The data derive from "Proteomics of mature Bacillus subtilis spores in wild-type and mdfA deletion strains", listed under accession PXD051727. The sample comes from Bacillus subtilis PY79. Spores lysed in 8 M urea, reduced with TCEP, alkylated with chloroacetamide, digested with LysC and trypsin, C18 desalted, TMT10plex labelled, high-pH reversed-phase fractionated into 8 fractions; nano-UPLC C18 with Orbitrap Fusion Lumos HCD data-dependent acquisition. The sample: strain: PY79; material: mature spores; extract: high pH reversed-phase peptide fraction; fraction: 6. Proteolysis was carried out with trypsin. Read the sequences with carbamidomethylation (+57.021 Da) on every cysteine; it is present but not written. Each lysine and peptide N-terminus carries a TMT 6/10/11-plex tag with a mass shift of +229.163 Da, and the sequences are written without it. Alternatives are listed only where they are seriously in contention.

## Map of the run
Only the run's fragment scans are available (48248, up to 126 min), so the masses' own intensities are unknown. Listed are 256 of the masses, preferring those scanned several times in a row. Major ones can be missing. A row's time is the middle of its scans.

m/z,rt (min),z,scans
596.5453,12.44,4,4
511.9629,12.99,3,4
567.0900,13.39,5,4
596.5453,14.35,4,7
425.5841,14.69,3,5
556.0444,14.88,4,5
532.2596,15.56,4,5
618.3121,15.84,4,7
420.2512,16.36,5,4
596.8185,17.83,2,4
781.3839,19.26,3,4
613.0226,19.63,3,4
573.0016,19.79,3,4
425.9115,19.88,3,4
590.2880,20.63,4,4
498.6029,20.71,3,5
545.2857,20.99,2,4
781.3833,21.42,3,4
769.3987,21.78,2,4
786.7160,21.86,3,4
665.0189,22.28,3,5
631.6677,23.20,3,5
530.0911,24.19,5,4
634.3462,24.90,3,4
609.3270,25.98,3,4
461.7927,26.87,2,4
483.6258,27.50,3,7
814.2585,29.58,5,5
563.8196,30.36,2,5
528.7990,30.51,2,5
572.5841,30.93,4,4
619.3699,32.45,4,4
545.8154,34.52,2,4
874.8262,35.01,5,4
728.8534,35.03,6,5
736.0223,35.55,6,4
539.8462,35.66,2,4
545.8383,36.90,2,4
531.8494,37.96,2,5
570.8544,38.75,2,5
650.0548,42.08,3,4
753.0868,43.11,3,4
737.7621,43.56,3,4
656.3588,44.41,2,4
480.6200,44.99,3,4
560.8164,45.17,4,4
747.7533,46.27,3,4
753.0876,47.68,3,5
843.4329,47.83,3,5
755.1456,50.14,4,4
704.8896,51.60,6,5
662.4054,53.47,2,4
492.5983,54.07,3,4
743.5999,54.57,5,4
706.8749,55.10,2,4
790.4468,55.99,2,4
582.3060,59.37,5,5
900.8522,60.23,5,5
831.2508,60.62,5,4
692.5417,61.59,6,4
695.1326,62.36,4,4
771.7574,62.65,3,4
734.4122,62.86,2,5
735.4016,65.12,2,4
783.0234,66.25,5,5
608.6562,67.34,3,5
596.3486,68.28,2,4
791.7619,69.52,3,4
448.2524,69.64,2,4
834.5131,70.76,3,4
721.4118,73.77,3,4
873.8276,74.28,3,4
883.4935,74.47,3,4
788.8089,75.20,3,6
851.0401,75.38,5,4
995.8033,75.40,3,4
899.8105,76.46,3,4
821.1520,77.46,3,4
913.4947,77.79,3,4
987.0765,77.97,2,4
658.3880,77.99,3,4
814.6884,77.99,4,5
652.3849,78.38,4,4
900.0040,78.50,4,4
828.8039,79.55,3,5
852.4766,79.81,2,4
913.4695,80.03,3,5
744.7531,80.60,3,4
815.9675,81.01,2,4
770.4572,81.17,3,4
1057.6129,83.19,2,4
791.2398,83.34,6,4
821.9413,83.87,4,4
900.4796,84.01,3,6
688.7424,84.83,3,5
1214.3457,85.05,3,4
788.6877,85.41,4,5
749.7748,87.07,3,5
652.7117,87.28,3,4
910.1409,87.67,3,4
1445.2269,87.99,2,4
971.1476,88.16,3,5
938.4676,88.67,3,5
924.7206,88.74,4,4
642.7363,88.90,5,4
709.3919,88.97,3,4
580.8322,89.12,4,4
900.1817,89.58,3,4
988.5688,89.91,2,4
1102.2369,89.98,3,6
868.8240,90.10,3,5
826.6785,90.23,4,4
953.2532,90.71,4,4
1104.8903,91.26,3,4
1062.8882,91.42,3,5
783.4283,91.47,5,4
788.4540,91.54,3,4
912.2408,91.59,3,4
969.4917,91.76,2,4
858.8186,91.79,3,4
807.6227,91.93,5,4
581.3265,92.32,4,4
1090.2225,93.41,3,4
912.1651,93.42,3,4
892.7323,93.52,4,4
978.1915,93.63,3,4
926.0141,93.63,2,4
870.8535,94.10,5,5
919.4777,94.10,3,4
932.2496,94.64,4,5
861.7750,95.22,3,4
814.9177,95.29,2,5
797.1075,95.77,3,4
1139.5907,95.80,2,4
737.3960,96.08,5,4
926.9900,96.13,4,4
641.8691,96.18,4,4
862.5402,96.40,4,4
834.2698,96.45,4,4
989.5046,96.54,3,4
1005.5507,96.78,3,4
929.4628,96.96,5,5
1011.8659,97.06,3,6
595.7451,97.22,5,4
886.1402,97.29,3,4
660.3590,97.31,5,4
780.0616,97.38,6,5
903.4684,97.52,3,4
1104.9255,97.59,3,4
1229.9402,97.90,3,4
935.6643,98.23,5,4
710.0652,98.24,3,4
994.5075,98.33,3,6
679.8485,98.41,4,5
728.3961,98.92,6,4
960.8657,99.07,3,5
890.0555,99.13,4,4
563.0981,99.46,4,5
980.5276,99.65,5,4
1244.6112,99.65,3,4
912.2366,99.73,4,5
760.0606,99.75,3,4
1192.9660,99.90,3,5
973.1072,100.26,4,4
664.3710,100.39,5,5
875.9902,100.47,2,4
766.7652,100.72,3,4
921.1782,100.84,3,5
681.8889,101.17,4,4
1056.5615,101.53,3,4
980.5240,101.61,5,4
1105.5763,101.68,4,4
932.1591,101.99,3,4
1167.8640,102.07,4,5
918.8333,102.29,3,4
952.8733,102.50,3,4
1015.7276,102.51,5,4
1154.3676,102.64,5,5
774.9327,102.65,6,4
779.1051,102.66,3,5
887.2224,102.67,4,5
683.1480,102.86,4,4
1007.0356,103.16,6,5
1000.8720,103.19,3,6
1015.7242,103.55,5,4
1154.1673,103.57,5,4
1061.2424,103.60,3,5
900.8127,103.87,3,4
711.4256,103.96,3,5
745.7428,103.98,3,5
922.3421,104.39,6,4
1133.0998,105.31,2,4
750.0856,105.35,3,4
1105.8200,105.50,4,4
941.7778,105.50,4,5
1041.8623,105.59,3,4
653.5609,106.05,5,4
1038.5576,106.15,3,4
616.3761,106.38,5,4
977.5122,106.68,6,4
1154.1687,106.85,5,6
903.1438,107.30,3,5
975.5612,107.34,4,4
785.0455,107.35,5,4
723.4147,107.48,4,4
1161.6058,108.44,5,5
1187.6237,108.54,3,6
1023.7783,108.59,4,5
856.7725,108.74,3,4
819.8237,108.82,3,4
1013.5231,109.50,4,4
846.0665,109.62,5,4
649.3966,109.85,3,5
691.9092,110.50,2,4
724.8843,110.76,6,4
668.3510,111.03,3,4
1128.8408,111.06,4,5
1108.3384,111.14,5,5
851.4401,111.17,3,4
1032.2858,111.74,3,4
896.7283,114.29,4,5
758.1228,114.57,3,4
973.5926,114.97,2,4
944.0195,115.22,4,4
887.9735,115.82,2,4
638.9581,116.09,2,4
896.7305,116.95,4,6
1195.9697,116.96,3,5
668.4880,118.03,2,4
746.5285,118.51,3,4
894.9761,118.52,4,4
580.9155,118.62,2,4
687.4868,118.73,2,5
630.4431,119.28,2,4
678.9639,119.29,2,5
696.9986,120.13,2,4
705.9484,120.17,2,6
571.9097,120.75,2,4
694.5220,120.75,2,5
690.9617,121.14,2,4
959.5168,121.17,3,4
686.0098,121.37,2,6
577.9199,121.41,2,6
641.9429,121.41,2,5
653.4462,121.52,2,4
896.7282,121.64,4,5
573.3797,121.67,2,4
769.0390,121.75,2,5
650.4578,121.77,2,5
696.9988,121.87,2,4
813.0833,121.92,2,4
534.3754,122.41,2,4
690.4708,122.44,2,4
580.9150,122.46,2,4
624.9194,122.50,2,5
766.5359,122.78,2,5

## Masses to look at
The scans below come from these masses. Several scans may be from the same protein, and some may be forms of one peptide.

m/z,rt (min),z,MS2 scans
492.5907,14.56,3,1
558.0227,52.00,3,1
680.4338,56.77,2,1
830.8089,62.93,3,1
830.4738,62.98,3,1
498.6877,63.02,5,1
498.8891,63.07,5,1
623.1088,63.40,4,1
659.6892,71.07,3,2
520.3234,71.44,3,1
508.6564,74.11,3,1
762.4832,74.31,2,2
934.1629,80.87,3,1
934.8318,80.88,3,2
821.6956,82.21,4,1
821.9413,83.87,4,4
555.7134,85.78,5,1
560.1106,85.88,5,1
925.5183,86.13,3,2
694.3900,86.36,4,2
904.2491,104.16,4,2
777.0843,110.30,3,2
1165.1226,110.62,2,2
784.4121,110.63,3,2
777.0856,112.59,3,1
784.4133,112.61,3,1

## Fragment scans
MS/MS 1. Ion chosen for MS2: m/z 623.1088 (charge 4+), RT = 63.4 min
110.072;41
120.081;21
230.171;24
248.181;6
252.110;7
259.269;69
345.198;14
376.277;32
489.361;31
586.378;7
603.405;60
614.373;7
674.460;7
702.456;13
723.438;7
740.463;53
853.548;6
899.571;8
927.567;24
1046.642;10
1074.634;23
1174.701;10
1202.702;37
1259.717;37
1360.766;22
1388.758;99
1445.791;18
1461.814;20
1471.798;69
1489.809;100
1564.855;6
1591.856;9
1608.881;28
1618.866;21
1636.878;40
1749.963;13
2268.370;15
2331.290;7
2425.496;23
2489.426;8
Best match: DKPQFQGETFIHNLK
P(correct): 0.99
Runners-up: none close
From: Uncharacterized oxidoreductase YccK (yccK, P46905)
Peak labels:
b9+	1489.809
b8+	1388.758
b9-H2O+	1471.798
y3+	603.405
y4+	740.463
imm(H)	110.072
b10+	1636.878
b7+	1259.717
b6+	1202.702
y1+	376.277
y2+	489.361
a10+	1608.881
b4+	927.567
whole tag	230.171
b5+	1074.634
a8+	1360.766
imm(F)	120.081
b10-H2O+	1618.866
a9+	1461.814
b1+	345.198
b11+	1749.963
b2+	702.456
a6+	1174.701
a5+	1046.642
a4+	899.571
precursor+	2489.426
int. HN	252.110
y4-NH3+	723.438
a2+	674.460
y3-NH3+	586.378
y5+	853.548

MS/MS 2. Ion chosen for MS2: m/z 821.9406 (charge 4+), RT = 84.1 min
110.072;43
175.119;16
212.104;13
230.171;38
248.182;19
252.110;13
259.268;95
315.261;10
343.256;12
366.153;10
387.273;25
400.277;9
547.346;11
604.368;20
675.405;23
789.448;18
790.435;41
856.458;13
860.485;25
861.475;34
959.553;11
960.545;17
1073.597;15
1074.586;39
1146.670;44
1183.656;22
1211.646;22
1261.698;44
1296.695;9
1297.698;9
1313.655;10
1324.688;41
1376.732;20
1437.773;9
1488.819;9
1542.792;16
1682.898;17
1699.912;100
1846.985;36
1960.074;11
Best match: IGFGANAVGGHNLFPNLNDETGKDLVR as its M+1 isotope
P(correct): 0.55
Runners-up: IGFGAN[Deamidated]AVGGHNLFPNLNDETGKDLVR [0.15]; IGFGANAVGGHNLFPNLN[Deamidated]DETGKDLVR [0.10]
From: Uncharacterized oxidoreductase YccK (yccK, P46905)
Peak labels for the leading candidate:
y13+	1699.912
y8+	1146.670
y9+	1261.698
imm(H)	110.072
b12+	1324.688
whole tag	230.171
y14+	1846.985
b7+	860.485
y3+	387.273
b5+	675.405
b4+	604.368
b6+	789.448
y13-NH3+	1682.898
y1+	175.119
b10+	1073.597
int. HN	252.110
int. PN	212.104
b1+	343.256
b3+	547.346
b8+	959.553
y15+	1960.074
int. GGHN	366.153
a1+	315.261
b13+	1437.773
y11+	1488.819
b2+	400.277

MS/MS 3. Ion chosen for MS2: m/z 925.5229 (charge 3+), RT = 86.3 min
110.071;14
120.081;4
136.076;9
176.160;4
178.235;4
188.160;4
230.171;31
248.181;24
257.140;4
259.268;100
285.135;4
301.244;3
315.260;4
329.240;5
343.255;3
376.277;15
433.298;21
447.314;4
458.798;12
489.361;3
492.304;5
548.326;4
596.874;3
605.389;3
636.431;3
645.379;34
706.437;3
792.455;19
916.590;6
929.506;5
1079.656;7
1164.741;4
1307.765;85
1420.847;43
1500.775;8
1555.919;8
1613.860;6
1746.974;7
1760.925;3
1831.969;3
Best match: LKTDYIDLYYVHFPDGK
P(correct): 0.90
Runners-up: none close
From: Uncharacterized oxidoreductase YccK (yccK, P46905)
Peak labels:
b7+	1307.765
b8+	1420.847
y4+	645.379
whole tag	230.171
y2+	433.298
y5+	792.455
y1+	376.277
imm(H)	110.071
b4++	458.798
imm(Y)	136.076
b5+	1079.656
b10+	1746.974
b4+	916.590
y6+	929.506
int. HF-CO	257.140
y3+	548.326
a1+	315.260
imm(F)	120.081
int. HF	285.135
b1+	343.255
b6++	596.874

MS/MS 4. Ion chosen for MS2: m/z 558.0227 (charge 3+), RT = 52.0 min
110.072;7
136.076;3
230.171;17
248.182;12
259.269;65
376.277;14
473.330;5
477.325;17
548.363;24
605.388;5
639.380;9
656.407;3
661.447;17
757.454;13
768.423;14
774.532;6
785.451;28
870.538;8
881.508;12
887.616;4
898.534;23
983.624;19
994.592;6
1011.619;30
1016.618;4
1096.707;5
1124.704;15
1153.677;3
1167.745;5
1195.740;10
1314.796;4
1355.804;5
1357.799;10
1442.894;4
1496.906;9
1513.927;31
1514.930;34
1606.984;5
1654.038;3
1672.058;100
Best match: GVRNELIIATK
P(correct): 0.99
Runners-up: none close
From: Uncharacterized oxidoreductase YccK (yccK, P46905)
Peak labels:
precursor+	1672.058
b7+	1011.619
b5+	785.451
y3+	548.363
b6+	898.534
a7+	983.624
whole tag	230.171
y2+	477.325
y4+	661.447
b8+	1124.704
b5-NH3+	768.423
y1+	376.277
a5+	757.454
b6-NH3+	881.508
b9+	1195.740
b4-NH3+	639.380
a6+	870.538
y5+	774.532
b7-NH3+	994.592
a9+	1167.745
a8+	1096.707
y6+	887.616
b4+	656.407

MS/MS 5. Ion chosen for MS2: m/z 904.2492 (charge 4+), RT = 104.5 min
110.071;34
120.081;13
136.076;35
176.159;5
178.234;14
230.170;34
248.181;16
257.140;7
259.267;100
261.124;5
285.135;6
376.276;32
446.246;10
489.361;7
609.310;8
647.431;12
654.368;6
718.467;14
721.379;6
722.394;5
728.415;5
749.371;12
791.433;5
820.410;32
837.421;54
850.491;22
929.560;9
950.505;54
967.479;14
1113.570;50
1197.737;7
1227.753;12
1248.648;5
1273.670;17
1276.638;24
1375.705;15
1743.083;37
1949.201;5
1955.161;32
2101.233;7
Best match: TDYIDLYYVHFPDGKTPLAEVAGTLK
P(correct): 0.99
Runners-up: none close
From: Uncharacterized oxidoreductase YccK (yccK, P46905)
Peak labels:
b5+	837.421
b6+	950.505
b7+	1113.570
y13+	1743.083
imm(Y)	136.076
whole tag	230.170
imm(H)	110.071
y15+	1955.161
y1+	376.276
b8+	1276.638
b9+	1375.705
y5+	718.467
imm(F)	120.081
y10+	1227.753
y4+	647.431
b2+	446.246
y14++	929.560
b3+	609.310
int. HF-CO	257.140
y2+	489.361
int. HF	285.135
b4+	722.394
int. PDGKT	728.415

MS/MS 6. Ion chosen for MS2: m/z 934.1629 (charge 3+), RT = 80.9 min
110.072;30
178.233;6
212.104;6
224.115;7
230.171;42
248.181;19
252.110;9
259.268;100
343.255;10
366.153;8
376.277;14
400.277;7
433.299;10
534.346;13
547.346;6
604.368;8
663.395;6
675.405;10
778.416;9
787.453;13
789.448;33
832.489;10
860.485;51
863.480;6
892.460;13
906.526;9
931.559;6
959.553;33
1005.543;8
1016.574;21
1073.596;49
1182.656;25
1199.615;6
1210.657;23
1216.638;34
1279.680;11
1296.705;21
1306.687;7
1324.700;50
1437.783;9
Best match: IGFGANAVGGHNLFPNLNDETGK
P(correct): 0.99
Runners-up: none close
From: Uncharacterized oxidoreductase YccK (yccK, P46905)
Peak labels:
b7+	860.485
b12+	1324.700
b10+	1073.596
whole tag	230.171
y9+	1216.638
b6+	789.448
b8+	959.553
imm(H)	110.072
a11+	1182.656
b11+	1210.657
b9+	1016.574
a12+	1296.705
y1+	376.277
y6+	892.460
y3+	534.346
y2+	433.299
b5+	675.405
a7+	832.489
b1+	343.255
y5+	778.416
int. HN	252.110
b13+	1437.783
b4+	604.368
y7+	1005.543
int. GGHN	366.153
b2+	400.277
b12-H2O+	1306.687
int. HN-CO	224.115
int. PN	212.104
y4+	663.395
y9-NH3+	1199.615
b3+	547.346
a8+	931.559

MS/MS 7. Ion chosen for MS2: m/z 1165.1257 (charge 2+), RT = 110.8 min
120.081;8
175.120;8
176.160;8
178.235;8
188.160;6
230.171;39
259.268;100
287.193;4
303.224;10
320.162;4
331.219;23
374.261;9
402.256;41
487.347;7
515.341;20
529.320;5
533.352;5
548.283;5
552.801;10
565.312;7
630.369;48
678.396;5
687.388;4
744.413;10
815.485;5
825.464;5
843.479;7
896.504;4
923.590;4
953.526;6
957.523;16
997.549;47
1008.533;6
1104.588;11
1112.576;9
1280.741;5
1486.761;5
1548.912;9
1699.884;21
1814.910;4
Best match: TALDGGVNFIDTAFIYGLGR
P(correct): 0.99
Runners-up: none close
From: Uncharacterized oxidoreductase YccK (yccK, P46905)
Peak labels:
b4+	630.369
y9+	997.549
b2+	402.256
whole tag	230.171
b1+	331.219
y16+	1699.884
b3+	515.341
b8+	957.523
b9+	1104.588
a1+	303.224
b6+	744.413
a2+	374.261
y10+	1112.576
imm(F)	120.081
y1+	175.120
a3+	487.347
b7+	843.479
y5+	565.312
y7+	825.464
y5-NH3+	548.283
a7+	815.485
y13+	1486.761
y6+	678.396
b5+	687.388
y8+	896.504
y17+	1814.910
int. TAF	320.162

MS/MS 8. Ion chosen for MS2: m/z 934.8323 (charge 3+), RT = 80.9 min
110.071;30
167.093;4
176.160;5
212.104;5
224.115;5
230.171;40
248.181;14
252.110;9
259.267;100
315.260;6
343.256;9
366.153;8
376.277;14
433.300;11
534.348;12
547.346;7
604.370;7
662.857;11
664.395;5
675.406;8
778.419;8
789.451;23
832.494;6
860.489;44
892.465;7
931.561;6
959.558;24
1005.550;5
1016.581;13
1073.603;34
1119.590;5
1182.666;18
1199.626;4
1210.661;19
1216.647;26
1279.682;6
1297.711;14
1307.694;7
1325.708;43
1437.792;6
Best match: IGFGANAVGGHNLFPNLNDETGK as its M+2 isotope
P(correct): 0.99
Runners-up: none close
From: Uncharacterized oxidoreductase YccK (yccK, P46905)
Peak labels:
b7+	860.489
whole tag	230.171
b10+	1073.603
imm(H)	110.071
y9+	1216.647
b8+	959.558
b6+	789.451
b11+	1210.661
a11+	1182.666
y1+	376.277
b9+	1016.581
y3+	534.348
y2+	433.300
b12++	662.857
int. HN	252.110
b1+	343.256
b5+	675.406
y5+	778.419
int. GGHN	366.153
b4+	604.370
y6+	892.465
b3+	547.346
a1+	315.260
a7+	832.494
a8+	931.561
b13+	1437.792
int. PN	212.104
int. HN-CO	224.115
y8+	1119.590
y7+	1005.550
y9-NH3+	1199.626

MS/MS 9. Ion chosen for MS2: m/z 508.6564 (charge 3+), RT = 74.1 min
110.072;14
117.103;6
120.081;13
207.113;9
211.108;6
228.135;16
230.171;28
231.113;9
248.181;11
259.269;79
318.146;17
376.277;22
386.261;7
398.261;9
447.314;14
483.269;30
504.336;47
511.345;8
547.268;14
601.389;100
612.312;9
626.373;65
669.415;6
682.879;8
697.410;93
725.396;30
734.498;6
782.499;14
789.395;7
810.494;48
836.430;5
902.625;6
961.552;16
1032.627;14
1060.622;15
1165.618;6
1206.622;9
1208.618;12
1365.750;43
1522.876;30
Best match: PAIDAIIPGAK
P(correct): 0.99
Runners-up: none close
From: Uncharacterized oxidoreductase YccK (yccK, P46905)
Peak labels:
y4+	601.389
b5+	697.410
b4+	626.373
b6+	810.494
y3+	504.336
whole tag	230.171
y1+	376.277
y2+	447.314
a6+	782.499
b2+	398.261
b3+	511.345
a5+	669.415

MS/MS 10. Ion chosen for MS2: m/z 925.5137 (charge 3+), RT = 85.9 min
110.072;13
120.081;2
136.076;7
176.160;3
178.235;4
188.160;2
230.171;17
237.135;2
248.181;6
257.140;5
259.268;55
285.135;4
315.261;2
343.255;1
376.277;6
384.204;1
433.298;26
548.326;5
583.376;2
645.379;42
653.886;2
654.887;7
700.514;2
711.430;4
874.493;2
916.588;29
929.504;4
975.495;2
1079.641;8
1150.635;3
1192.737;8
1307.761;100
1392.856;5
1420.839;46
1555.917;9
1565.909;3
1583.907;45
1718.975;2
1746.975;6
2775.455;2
The same precursor as scan 3 and at about the same time. Shared peaks include that scan's b7+, b8+, b10+, y1+, y2+, y3+, y4+ and y6+.
Best match: LKTDYIDLYYVHFPDGK
P(correct): 0.99
Runners-up: none close
From: Uncharacterized oxidoreductase YccK (yccK, P46905)
Peak labels:
b7+	1307.761
b8+	1420.839
b9+	1583.907
y4+	645.379
b4+	916.588
y2+	433.298
whole tag	230.171
imm(H)	110.072
a9+	1555.917
b6+	1192.737
imm(Y)	136.076
b10+	1746.975
y1+	376.277
a8+	1392.856
int. HF-CO	257.140
y3+	548.326
int. HF	285.135
y6+	929.504
b9-H2O+	1565.909
int. VH	237.135
a10+	1718.975
a1+	315.261
imm(F)	120.081
b2+	700.514
b1+	343.255
int. VHF	384.204

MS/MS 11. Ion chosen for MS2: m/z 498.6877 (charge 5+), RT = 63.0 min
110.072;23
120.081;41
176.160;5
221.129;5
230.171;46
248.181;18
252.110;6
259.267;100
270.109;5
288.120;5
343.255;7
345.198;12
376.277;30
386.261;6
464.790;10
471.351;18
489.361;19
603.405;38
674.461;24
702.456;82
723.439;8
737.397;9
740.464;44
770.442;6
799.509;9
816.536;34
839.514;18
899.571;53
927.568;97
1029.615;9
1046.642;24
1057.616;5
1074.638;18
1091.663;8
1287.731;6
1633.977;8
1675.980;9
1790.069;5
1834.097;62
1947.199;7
Same neutral mass as scan 1, in a different charge state and at about the same time. Shared peaks include scan 1's b1+, b2+, b4+, b5+, y1+, y2+, y3+ and y4+.
Best match: DKPQFQGETFIHNLK
P(correct): 0.99
Runners-up: none close
From: Uncharacterized oxidoreductase YccK (yccK, P46905)
Peak labels:
b4+	927.568
b2+	702.456
a4+	899.571
whole tag	230.171
y4+	740.464
imm(F)	120.081
y3+	603.405
y1+	376.277
a5+	1046.642
a2+	674.461
imm(H)	110.072
y2+	489.361
y2-H2O+	471.351
b5+	1074.638
b1+	345.198
b3+	799.509
y4-NH3+	723.439
y9+	1287.731
int. HN	252.110
int. GET-H2O	270.109
b5-NH3+	1057.616
int. GET	288.120

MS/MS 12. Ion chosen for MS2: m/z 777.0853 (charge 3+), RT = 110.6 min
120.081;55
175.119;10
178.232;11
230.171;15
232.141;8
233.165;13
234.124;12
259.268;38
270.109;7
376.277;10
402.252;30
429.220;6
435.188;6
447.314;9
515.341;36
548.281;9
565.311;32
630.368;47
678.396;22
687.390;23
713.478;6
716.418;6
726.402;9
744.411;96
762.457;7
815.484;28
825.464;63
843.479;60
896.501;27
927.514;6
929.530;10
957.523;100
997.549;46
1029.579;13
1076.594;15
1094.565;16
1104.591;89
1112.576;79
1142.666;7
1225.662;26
Same neutral mass as scan 7, at another charge and at about the same time. The peaks in common include scan 7's b9+, y1+, y5+, y6+, y7+, y8+, y9+ and y10+.
Best match: TALDGGVNFIDTAFIYGLGR
P(correct): 0.99
Runners-up: none close
From: Uncharacterized oxidoreductase YccK (yccK, P46905)
Peak labels:
b8+	957.523
b6+	744.411
b9+	1104.591
y10+	1112.576
y7+	825.464
b7+	843.479
imm(F)	120.081
b4+	630.368
y9+	997.549
b3+	515.341
y5+	565.311
b2+	402.252
a7+	815.484
y8+	896.501
y11+	1225.662
b5+	687.390
y6+	678.396
y10-H2O+	1094.565
a9+	1076.594
whole tag	230.171
y1+	175.119
a8+	929.530
b6-H2O+	726.402
y5-NH3+	548.281
y2+	232.141
int. DTAF	435.188
a6+	716.418

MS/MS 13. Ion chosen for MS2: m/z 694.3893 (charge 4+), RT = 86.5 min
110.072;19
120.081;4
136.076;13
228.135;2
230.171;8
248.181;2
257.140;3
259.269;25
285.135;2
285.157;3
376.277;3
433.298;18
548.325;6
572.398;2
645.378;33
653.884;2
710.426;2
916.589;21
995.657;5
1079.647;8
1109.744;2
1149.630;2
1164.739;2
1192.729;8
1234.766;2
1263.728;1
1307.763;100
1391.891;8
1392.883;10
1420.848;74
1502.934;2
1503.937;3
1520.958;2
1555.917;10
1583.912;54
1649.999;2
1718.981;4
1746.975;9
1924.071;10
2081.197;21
The same neutral mass as scan 10, at another charge. Shared peaks include that scan's b7+, b8+, b9+, b10+, y1+, y2+, y3+ and y4+.
Best match: LKTDYIDLYYVHFPDGK
P(correct): 0.99
Runners-up: none close
From: Uncharacterized oxidoreductase YccK (yccK, P46905)
Peak labels:
b7+	1307.763
b8+	1420.848
b9+	1583.912
y4+	645.378
b4+	916.589
imm(H)	110.072
y2+	433.298
imm(Y)	136.076
a9+	1555.917
b10+	1746.975
b5+	1079.647
b6+	1192.729
whole tag	230.171
y3+	548.325
a10+	1718.981
imm(F)	120.081
y1+	376.277
int. HF-CO	257.140
int. HF	285.135
a6+	1164.739

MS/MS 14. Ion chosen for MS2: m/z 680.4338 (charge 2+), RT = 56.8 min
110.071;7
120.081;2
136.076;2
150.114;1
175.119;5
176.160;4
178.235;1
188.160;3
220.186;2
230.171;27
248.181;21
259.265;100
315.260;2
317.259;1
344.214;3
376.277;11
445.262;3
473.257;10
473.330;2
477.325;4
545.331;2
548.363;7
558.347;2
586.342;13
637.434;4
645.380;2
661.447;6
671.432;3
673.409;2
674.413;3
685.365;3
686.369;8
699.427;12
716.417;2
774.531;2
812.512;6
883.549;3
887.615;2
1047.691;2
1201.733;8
Compared with scan 4, this peptide measures about 312.19 Da lighter. Recurring here: scan 4's y1+, y2+, y3+, y4+, y5+ and y6+. Shifted by that mass: that scan's b4+ to 344.214 (b1+ here), b5+ to 473.257 (b2+ here), b6+ to 586.342 (b3+ here), b7+ to 699.427 (b4+ here), b8+ to 812.512 (b5+ here).
Best match: NELIIATK
P(correct): 0.99
Runners-up: none close
From: Uncharacterized oxidoreductase YccK (yccK, P46905)
Peak labels:
whole tag	230.171
b3+	586.342
b4+	699.427
y1+	376.277
b2+	473.257
y3+	548.363
b5+	812.512
y4+	661.447
y2+	477.325
a2+	445.262
b1+	344.214
precursor-H2O++	671.432
b6+	883.549
y5+	774.531
y6+	887.615
a3+	558.347

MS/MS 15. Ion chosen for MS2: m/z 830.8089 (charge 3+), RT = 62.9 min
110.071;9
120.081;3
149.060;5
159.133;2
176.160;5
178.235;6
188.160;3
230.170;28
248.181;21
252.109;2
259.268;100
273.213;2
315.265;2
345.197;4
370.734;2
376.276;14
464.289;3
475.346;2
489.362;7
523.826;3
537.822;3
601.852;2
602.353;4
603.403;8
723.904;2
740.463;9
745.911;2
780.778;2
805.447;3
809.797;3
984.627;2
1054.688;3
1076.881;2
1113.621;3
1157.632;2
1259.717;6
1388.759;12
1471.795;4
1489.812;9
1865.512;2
Best match: DKPQFQGETFIHNLK as its M+1 isotope
P(correct): 0.99
Runners-up: none close
From: Uncharacterized oxidoreductase YccK (yccK, P46905)
Peak labels:
whole tag	230.170
y1+	376.276
b8+	1388.759
y4+	740.463
b9+	1489.812
imm(H)	110.071
y3+	603.403
y2+	489.362
b7+	1259.717
b9-H2O+	1471.795
b1+	345.197
b6++ M+1	602.353
b4++	464.289
b5++	537.822
imm(F)	120.081
b6++	601.852
y4++	370.734

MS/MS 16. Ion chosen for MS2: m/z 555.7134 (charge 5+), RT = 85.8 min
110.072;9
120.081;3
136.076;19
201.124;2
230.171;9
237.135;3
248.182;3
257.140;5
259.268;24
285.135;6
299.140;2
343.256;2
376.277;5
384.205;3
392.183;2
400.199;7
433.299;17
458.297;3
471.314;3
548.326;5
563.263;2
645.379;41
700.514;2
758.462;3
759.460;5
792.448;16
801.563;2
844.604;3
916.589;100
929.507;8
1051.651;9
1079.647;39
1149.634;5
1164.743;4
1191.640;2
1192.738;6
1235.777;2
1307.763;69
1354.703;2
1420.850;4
The same neutral mass as scan 13, at another charge. Recurring here: scan 13's b5+, b6+, b7+, b8+, y1+, y2+, y3+ and y4+.
Best match: LKTDYIDLYYVHFPDGK
P(correct): 0.99
Runners-up: none close
From: Uncharacterized oxidoreductase YccK (yccK, P46905)
Peak labels:
b4+	916.589
b7+	1307.763
y4+	645.379
b5+	1079.647
imm(Y)	136.076
y2+	433.299
y5+	792.448
whole tag	230.171
imm(H)	110.072
a5+	1051.651
y6+	929.507
int. YVH	400.199
b6+	1192.738
int. HF	285.135
y1+	376.277
int. HF-CO	257.140
y3+	548.326
a6+	1164.743
b8+	1420.850
int. VH	237.135
int. VHF	384.205
imm(F)	120.081
b2+	700.514
y9+	1354.703
int. DYI	392.183
b1+	343.256
int. YYVH	563.263
y8+	1191.640
b3+	801.563

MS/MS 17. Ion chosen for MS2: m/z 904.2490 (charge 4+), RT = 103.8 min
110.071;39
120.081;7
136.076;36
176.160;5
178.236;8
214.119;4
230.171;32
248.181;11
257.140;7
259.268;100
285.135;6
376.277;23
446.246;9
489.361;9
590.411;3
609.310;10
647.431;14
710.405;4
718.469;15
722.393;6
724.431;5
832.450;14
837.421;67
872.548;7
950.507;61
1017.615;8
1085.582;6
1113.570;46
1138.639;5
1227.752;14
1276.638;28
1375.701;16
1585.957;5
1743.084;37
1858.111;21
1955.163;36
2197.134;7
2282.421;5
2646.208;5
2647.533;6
Same precursor as scan 5. Shared peaks include that scan's b9+, y1+, y2+, y4+, y5+, y10+, y13+ and y15+.
Best match: TDYIDLYYVHFPDGKTPLAEVAGTLK
P(correct): 0.99
Runners-up: none close
From: Uncharacterized oxidoreductase YccK (yccK, P46905)
Peak labels:
b5+	837.421
b6+	950.507
b7+	1113.570
imm(H)	110.071
y13+	1743.084
imm(Y)	136.076
y15+	1955.163
whole tag	230.171
b8+	1276.638
y1+	376.277
y14+	1858.111
b9+	1375.701
y5+	718.469
y4+	647.431
y10+	1227.752
b3+	609.310
b2+	446.246
y2+	489.361
y8+	1017.615
imm(F)	120.081
int. HF-CO	257.140
int. HF	285.135
a7+	1085.582
b4+	722.393
y3+	590.411

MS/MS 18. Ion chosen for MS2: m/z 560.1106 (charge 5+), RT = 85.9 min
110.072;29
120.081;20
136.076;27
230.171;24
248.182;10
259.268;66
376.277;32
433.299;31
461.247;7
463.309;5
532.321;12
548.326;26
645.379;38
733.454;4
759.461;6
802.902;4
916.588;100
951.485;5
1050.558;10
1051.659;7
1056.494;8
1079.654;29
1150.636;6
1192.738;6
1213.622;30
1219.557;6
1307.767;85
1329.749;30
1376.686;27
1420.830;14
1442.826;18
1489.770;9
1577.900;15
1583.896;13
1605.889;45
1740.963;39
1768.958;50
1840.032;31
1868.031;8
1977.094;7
Compared with scan 3, this peptide measures about 21.97 Da heavier. The peaks in common include that scan's b4+, b5+, b7+, y1+ and y2+. Moved by the same mass: that scan's y6+ to 951.485.
Best match: LKTDYIDLYYVHFPDGK with a sodium ion in place of a proton (+21.982 Da); the site is not settled
P(correct): 0.90
Runners-up: none close
From: Uncharacterized oxidoreductase YccK (yccK, P46905)
Peak labels:
b4+	916.588
b7+	1307.767
b7-H2O++	645.379
y1+	376.277
y2+	433.299
y8+	1213.622
b5+	1079.654
imm(H)	110.072
y9+	1376.686
imm(Y)	136.076
whole tag	230.171
imm(F)	120.081
y7+	1050.558
y10+	1489.770
a5+	1051.659
b6+	1192.738
y6+	951.485
y11++	802.902

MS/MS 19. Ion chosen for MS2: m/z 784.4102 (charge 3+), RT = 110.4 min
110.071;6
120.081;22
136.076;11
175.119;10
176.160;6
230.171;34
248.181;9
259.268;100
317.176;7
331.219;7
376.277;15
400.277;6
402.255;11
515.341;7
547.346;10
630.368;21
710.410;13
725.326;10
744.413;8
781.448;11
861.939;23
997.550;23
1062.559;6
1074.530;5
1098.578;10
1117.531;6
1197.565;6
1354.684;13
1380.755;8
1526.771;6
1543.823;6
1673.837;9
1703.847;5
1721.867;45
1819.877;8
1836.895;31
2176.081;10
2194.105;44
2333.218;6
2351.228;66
Best match: TALDGGVNFIDTAFIYGLGR, carrying a sodium ion in place of a proton (+21.982 Da) at an undetermined site
P(correct): 0.40
Runners-up: none close
From: Uncharacterized oxidoreductase YccK (yccK, P46905), if the peptide is right
Peak labels:
precursor+	2351.228
y16+	1721.867
whole tag	230.171
y17+	1836.895
y9+	997.550
imm(F)	120.081
b4+	630.368
b11+	1354.684
b2+	402.255
imm(Y)	136.076
y1+	175.119
b14+	1673.837
y17-NH3+	1819.877
b6+	744.413
b3+	515.341
b1+	331.219
b13+	1526.771
y10-NH3+	1117.531
y16-H2O+	1703.847

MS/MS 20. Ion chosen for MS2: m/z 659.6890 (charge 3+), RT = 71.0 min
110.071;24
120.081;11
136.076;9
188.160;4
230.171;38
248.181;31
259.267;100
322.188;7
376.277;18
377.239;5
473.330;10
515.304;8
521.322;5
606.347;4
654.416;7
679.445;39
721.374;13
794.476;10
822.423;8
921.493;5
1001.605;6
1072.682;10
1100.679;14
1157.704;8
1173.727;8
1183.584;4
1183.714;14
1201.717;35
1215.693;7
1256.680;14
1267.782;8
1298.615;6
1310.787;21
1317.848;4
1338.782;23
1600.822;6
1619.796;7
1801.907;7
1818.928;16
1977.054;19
Best match: FTQDTVFDDFRK
P(correct): 0.99
Runners-up: none close
From: Uncharacterized oxidoreductase YccK (yccK, P46905)
Peak labels:
y3+	679.445
whole tag	230.171
precursor+	1977.054
y1+	376.277
y8+	1256.680
b4+	721.374
imm(F)	120.081
y4+	794.476
b5+	822.423
y11+	1600.822
b9+	1298.615
b1+	377.239
b6+	921.493
b8+	1183.584
b3+	606.347

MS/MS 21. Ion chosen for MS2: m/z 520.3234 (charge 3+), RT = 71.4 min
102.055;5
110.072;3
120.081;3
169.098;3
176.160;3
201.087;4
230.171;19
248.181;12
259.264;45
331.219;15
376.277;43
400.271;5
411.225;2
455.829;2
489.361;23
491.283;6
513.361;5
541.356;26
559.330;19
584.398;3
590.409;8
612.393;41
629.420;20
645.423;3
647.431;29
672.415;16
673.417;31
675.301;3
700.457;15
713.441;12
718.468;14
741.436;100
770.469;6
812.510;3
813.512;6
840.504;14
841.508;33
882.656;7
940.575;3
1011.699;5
Best match: TPLAEVAGTLK as its M+1 isotope
P(correct): 0.99
Runners-up: none close
From: Uncharacterized oxidoreductase YccK (yccK, P46905)
Peak labels:
b5+	741.436
y1+	376.277
b4+	612.393
b6+ M+1	841.508
y4+	647.431
b3+	541.356
y2+	489.361
y4-H2O+	629.420
whole tag	230.171
b1+	331.219
y5-H2O+	700.457
b6+	840.504
y5+	718.468
a5+	713.441
y3+	590.409
a6+ M+1	813.512
imm(E)	102.055
a3+	513.361
int. AE	201.087
a4+	584.398
a6+	812.510
int. PLAE	411.225

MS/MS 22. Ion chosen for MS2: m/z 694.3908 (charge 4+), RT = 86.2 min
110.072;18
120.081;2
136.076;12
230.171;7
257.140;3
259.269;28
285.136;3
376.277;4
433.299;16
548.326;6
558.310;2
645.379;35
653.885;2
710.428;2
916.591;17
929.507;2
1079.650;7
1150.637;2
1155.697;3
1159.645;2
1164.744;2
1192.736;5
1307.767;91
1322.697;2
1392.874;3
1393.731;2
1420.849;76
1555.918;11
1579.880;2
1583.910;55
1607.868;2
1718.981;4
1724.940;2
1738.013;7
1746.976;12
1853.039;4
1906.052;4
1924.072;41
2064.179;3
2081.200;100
The same neutral mass as scan 16, in a different charge state and at about the same time. Recurring here: scan 16's b6+, b7+, b8+, y1+, y2+, y3+, y4+ and y6+.
Best match: LKTDYIDLYYVHFPDGK
P(correct): 0.99
Runners-up: none close
From: Uncharacterized oxidoreductase YccK (yccK, P46905)
Peak labels:
b7+	1307.767
b8+	1420.849
b9+	1583.910
y4+	645.379
imm(H)	110.072
b4+	916.591
y2+	433.299
imm(Y)	136.076
b10+	1746.976
a9+	1555.918
b5+	1079.650
whole tag	230.171
y3+	548.326
b6+	1192.736
a10+	1718.981
y1+	376.277
int. HF-CO	257.140
int. HF	285.136
a6+	1164.744
imm(F)	120.081
y6+	929.507

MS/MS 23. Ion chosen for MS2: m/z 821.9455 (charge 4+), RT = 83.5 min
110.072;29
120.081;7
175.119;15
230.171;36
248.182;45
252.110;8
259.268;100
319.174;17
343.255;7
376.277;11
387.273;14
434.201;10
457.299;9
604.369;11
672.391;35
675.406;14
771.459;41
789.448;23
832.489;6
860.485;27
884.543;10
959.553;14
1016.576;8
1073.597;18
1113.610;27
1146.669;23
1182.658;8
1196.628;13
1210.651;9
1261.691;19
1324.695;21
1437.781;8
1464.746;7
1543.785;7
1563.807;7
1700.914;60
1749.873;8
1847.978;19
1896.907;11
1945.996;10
Relative to scan 6, the neutral mass is about 484.29 Da heavier. Recurring here: scan 6's b6+, b7+, b8+, b9+, b10+, b11+, b12+ and b13+. Shifted by that mass: scan 6's y9+ to 1700.914 (y13+ here).
Best match: IGFGANAVGGHNLFPNLN[Deamidated]DETGKDLVR
P(correct): 0.75
Runners-up: IGFGANAVGGHNLFPN[Deamidated]LNDETGKDLVR [0.20]
From: Uncharacterized oxidoreductase YccK (yccK, P46905)
Peak labels for the leading candidate:
y13+	1700.914
whole tag	230.171
imm(H)	110.072
b7+	860.485
y8+	1146.669
b6+	789.448
b12+	1324.695
y14+	1847.978
y9+	1261.691
b10+	1073.597
y1+	175.119
b5+	675.406
b8+	959.553
y3+	387.273
b4+	604.369
b11+	1210.651
b9+	1016.576
a11+	1182.658
b13+	1437.781
int. HN	252.110
imm(F)	120.081
b1+	343.255
a7+	832.489

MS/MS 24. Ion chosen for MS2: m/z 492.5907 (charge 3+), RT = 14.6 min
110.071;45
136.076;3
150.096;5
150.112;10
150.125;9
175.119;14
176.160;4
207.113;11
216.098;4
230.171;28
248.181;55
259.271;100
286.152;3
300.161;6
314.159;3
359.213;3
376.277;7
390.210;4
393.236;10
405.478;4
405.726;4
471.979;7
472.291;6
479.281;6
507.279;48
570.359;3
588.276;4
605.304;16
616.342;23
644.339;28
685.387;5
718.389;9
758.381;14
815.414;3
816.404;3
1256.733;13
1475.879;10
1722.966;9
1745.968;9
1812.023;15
Best match: YNHNLNTSQR
P(correct): 0.99
Runners-up: none close
From: Biotin synthase (bioB, P53557)
Peak labels:
b2+	507.279
imm(H)	110.071
b3+	644.339
whole tag	230.171
a3+	616.342
y5+	605.304
y1+	175.119
b4+	758.381
b1+	393.236
y6+	718.389
a2+	479.281
int. NT	216.098
y5-NH3+	588.276
y3+	390.210
b3-NH3++	314.159
y2-NH3+	286.152
imm(Y)	136.076

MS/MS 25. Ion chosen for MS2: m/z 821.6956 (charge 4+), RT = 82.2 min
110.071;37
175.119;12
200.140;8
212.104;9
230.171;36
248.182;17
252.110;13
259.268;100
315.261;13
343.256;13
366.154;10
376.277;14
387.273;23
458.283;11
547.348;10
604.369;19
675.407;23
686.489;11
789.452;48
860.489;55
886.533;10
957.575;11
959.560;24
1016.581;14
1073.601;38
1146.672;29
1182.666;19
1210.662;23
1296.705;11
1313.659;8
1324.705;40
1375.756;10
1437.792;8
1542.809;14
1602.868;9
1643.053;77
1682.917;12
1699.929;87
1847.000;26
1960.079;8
Compared with scan 6, this peptide measures about 483.29 Da heavier. Recurring here: scan 6's b6+, b7+, b8+, b9+, b10+, b11+, b12+ and b13+. Shifted by that mass: that scan's y4+ to 1146.672 (y8+ here), y6+ to 1375.756 (y10+ here), y9+ to 1699.929 (y13+ here).
Best match: IGFGANAVGGHNLFPNLNDETGKDLVR
P(correct): 0.99
Runners-up: none close
From: Uncharacterized oxidoreductase YccK (yccK, P46905)
Peak labels:
y13+	1699.929
b7+	860.489
b6+	789.452
b12+	1324.705
b10+	1073.601
imm(H)	110.071
whole tag	230.171
y8+	1146.672
y14+	1847.000
b8+	959.560
b11+	1210.662
b5+	675.407
y3+	387.273
a11+	1182.666
b4+	604.369
b9+	1016.581
int. HN	252.110
b1+	343.256
a1+	315.261
y13-NH3+	1682.917
y1+	175.119
a12+	1296.705
int. GGHN	366.154
b3+	547.348
y10+	1375.756
y12+	1602.868
int. PN	212.104
b13+	1437.792
y15+	1960.079

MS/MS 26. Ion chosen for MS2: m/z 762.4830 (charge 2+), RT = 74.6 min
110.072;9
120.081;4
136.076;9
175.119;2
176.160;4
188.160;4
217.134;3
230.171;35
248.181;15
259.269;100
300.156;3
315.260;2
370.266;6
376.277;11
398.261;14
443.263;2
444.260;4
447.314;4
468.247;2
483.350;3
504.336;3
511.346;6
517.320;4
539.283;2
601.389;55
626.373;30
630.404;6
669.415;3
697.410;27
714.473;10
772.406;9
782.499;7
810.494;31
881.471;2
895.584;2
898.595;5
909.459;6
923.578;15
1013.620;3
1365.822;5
Same neutral mass as scan 9, in a different charge state and at about the same time. Recurring here: that scan's b3+, b4+, b5+, b6+, y1+, y2+, y3+ and y4+.
Best match: PAIDAIIPGAK
P(correct): 0.99
Runners-up: none close
From: Uncharacterized oxidoreductase YccK (yccK, P46905)
Peak labels:
y4+	601.389
whole tag	230.171
b6+	810.494
b4+	626.373
b5+	697.410
b7+	923.578
b2+	398.261
y1+	376.277
y5+	714.473
a6+	782.499
a2+	370.266
b3+	511.346
y7+	898.595
y2+	447.314
a3+	483.350
y3+	504.336
y8+	1013.620
a5+	669.415
int. AID	300.156
a7+	895.584

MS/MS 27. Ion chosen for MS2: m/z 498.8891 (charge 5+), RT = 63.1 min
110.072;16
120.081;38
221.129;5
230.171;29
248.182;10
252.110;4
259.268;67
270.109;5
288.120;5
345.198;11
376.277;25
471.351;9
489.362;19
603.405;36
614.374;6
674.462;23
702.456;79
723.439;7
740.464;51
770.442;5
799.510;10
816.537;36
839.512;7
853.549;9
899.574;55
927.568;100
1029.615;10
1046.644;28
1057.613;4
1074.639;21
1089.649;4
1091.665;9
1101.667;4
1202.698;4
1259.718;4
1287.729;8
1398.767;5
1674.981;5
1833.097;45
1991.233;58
Best match: DKPQFQGETFIHNLK as its M+1 isotope
P(correct): 0.99
Runners-up: none close
From: Uncharacterized oxidoreductase YccK (yccK, P46905)
Peak labels:
b4+	927.568
b2+	702.456
a4+	899.574
y4+	740.464
imm(F)	120.081
y3+	603.405
whole tag	230.171
a5+	1046.644
y1+	376.277
a2+	674.462
b5+	1074.639
y2+	489.362
imm(H)	110.072
b1+	345.198
b3+	799.510
y5+	853.549
y2-H2O+	471.351
y9+	1287.729
y4-NH3+	723.439
int. GET	288.120
int. GET-H2O	270.109
y10-NH3+	1398.767
b7+	1259.718
y7+	1101.667
b6+	1202.698
b5-NH3+	1057.613
int. HN	252.110

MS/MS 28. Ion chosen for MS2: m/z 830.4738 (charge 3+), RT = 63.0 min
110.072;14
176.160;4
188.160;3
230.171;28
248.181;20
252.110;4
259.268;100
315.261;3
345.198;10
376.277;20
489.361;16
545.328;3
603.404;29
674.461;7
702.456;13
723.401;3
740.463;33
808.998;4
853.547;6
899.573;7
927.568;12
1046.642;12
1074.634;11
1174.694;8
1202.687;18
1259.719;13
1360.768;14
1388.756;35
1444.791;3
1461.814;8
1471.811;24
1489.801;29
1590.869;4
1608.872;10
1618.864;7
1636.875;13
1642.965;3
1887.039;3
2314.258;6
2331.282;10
The same neutral mass as scan 11, in a different charge state and at about the same time. The peaks in common include scan 11's b1+, b2+, b4+, b5+, y1+, y2+, y3+ and y4+.
Best match: DKPQFQGETFIHNLK
P(correct): 0.99
Runners-up: none close
From: Uncharacterized oxidoreductase YccK (yccK, P46905)
Peak labels:
b8+	1388.756
y4+	740.463
b9+	1489.801
y3+	603.404
whole tag	230.171
y1+	376.277
b6+	1202.687
y2+	489.361
a8+	1360.768
imm(H)	110.072
b10+	1636.875
b2+	702.456
b7+	1259.719
b4+	927.568
a5+	1046.642
b5+	1074.634
a10+	1608.872
b1+	345.198
a9+	1461.814
a6+	1174.694
b10-H2O+	1618.864
a2+	674.461
a4+	899.573
y5+	853.547
int. HN	252.110

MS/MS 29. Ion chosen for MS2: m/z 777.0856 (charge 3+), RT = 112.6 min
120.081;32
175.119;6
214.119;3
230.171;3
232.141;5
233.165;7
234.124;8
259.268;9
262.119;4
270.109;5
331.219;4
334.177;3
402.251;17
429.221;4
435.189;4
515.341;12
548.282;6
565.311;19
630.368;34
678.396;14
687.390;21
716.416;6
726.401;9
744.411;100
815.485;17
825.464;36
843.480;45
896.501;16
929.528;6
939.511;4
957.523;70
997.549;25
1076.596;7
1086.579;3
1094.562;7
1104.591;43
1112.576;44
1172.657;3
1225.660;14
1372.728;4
Same precursor as scan 12, but 2 min later. Shared peaks include that scan's y2+, y5+, y6+, y7+, y8+, y9+, y10+ and y11+.
Best match: TALDGGVNFIDTAFIYGLGR
P(correct): 0.99
Runners-up: none close
From: Uncharacterized oxidoreductase YccK (yccK, P46905)
Peak labels:
b6+	744.411
b8+	957.523
b7+	843.480
y10+	1112.576
b9+	1104.591
y7+	825.464
b4+	630.368
imm(F)	120.081
y9+	997.549
b5+	687.390
y5+	565.311
a7+	815.485
y8+	896.501
y6+	678.396
y11+	1225.660
b3+	515.341
b6-H2O+	726.401
int. NF-CO	234.124
a9+	1076.596
y10-H2O+	1094.562
a6+	716.416
a8+	929.528
y1+	175.119
y5-NH3+	548.282
y2+	232.141
b1+	331.219
b8-H2O+	939.511
int. DTAF	435.189
int. NF	262.119
y12+	1372.728
b9-H2O+	1086.579
whole tag	230.171
int. IYG	334.177
int. VN	214.119

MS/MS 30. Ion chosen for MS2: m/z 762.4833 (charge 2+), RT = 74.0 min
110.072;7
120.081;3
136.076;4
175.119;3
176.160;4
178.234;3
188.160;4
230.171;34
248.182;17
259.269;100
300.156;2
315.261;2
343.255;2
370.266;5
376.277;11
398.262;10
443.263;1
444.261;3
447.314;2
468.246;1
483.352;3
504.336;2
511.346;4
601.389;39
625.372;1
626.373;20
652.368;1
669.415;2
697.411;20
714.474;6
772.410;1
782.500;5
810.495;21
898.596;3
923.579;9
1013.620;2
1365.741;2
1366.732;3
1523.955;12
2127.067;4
Same precursor as scan 26. Recurring here: that scan's b7+, y1+, y2+, y3+, y4+, y5+, y7+ and y8+.
Best match: PAIDAIIPGAK
P(correct): 0.99
Runners-up: none close
From: Uncharacterized oxidoreductase YccK (yccK, P46905)
Peak labels:
y4+	601.389
whole tag	230.171
b6+	810.495
b5+	697.411
b4+	626.373
precursor+	1523.955
y1+	376.277
b2+	398.262
b7+	923.579
y5+	714.474
a6+	782.500
a2+	370.266
b3+	511.346
y7+	898.596
a3+	483.352
y2+	447.314
y3+	504.336
a5+	669.415
y8+	1013.620
int. AID	300.156

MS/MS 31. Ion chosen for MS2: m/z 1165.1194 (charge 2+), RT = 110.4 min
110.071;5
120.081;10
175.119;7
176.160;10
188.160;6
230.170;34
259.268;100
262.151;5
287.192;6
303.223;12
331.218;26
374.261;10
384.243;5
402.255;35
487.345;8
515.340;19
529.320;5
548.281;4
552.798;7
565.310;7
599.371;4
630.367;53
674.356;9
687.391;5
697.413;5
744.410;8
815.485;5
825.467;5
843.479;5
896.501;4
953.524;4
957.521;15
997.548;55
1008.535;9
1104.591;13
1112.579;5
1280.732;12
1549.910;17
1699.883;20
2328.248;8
The same neutral mass as scan 12, in a different charge state and at about the same time. Shared peaks include scan 12's b8+, b9+, y1+, y5+, y7+, y8+, y9+ and y10+.
Best match: TALDGGVNFIDTAFIYGLGR
P(correct): 0.98
Runners-up: none close
From: Uncharacterized oxidoreductase YccK (yccK, P46905)
Peak labels:
y9+	997.548
b4+	630.367
b2+	402.255
whole tag	230.170
b1+	331.218
y16+	1699.883
b3+	515.340
b8+	957.521
b9+	1104.591
a1+	303.223
imm(F)	120.081
a2+	374.261
a3+	487.345
b6+	744.410
y1+	175.119
y5+	565.310
b5+	687.391
y7+	825.467
a7+	815.485
b7+	843.479
b2-H2O+	384.243
y10+	1112.579
y8+	896.501
y5-NH3+	548.281

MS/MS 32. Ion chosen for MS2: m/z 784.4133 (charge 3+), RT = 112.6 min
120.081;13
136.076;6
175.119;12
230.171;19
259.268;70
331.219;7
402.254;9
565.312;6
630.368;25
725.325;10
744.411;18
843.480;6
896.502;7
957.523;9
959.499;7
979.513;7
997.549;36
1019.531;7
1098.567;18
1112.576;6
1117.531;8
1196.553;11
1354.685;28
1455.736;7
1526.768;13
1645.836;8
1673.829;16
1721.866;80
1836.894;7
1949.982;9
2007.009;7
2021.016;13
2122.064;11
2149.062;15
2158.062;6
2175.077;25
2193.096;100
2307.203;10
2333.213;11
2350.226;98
Relative to scan 7, the neutral mass is about 21.98 Da heavier. Recurring here: scan 7's b4+, b6+, b7+, b8+, y1+, y5+, y8+ and y9+. Shifted by that mass: that scan's y16+ to 1721.866, y17+ to 1836.894.
Best match: TALDGGVNFIDTAFIYGLGR and a sodium ion in place of a proton (+21.982 Da), position not fixed by the fragments
P(correct): 0.90
Runners-up: none close
From: Uncharacterized oxidoreductase YccK (yccK, P46905)
Peak labels:
y16+	1721.866
y9+	997.549
b11+	1354.685
b4+	630.368
whole tag	230.171
b6+	744.411
b14+	1673.829
imm(F)	120.081
y19+	2021.016
b13+	1526.768
y1+	175.119
b2+	402.254
b8+	957.523
b16+	1949.982
a14+	1645.836
y10-NH3+	1117.531
y17+	1836.894
b17+	2007.009
b1+	331.219
y8+	896.502
b12+	1455.736
imm(Y)	136.076
b7+	843.480
y5+	565.312

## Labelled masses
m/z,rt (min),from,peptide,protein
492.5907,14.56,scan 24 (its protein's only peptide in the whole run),YNHNLNTSQR,bioB (rests on one peptide)
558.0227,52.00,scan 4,GVRNELIIATK,yccK
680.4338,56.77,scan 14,NELIIATK,yccK
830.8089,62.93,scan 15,DKPQFQGETFIHNLK as its M+1 isotope,yccK
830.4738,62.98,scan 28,DKPQFQGETFIHNLK,yccK
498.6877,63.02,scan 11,DKPQFQGETFIHNLK,yccK
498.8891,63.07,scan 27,DKPQFQGETFIHNLK as its M+1 isotope,yccK
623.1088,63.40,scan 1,DKPQFQGETFIHNLK,yccK
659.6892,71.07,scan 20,FTQDTVFDDFRK,yccK
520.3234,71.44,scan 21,TPLAEVAGTLK as its M+1 isotope,yccK
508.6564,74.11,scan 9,PAIDAIIPGAK,yccK
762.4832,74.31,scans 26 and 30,PAIDAIIPGAK,yccK
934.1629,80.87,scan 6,IGFGANAVGGHNLFPNLNDETGK,yccK
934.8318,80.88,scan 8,IGFGANAVGGHNLFPNLNDETGK as its M+2 isotope,yccK
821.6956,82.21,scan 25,IGFGANAVGGHNLFPNLNDETGKDLVR,yccK
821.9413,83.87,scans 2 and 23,IGFGANAVGGHNLFPNLN[Deamidated]DETGKDLVR (site uncertain),yccK
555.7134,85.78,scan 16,LKTDYIDLYYVHFPDGK,yccK
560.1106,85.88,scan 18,LKTDYIDLYYVHFPDGK + a sodium ion in place of a proton (+21.982 Da) (site open),yccK
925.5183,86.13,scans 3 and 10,LKTDYIDLYYVHFPDGK,yccK
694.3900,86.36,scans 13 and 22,LKTDYIDLYYVHFPDGK,yccK
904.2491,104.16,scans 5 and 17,TDYIDLYYVHFPDGKTPLAEVAGTLK,yccK
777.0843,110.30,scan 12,TALDGGVNFIDTAFIYGLGR,yccK
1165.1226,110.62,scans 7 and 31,TALDGGVNFIDTAFIYGLGR,yccK
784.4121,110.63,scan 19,TALDGGVNFIDTAFIYGLGR + a sodium ion in place of a proton (+21.982 Da) (site open) (only a guess),"yccK, if the peptide is right"
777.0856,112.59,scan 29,TALDGGVNFIDTAFIYGLGR,yccK
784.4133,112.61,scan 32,"TALDGGVNFIDTAFIYGLGR and a sodium ion in place of a proton (+21.982 Da), position not fixed by the fragments",yccK

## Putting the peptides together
- Scans 1, 2, 3, 4, 5, 6, 7, 8, 9, 10, 11, 12, 13, 14, 15, 16, 17, 18, 20, 21, 22, 23, 25, 26, 27, 28, 29, 30, 31 and 32: 11 peptides of Uncharacterized oxidoreductase YccK (yccK, P46905). These scans cover residues 17-63, 76-86, 116-143, 217-243 and 271-281 of its 310 residues. Scan 19 may belong here too.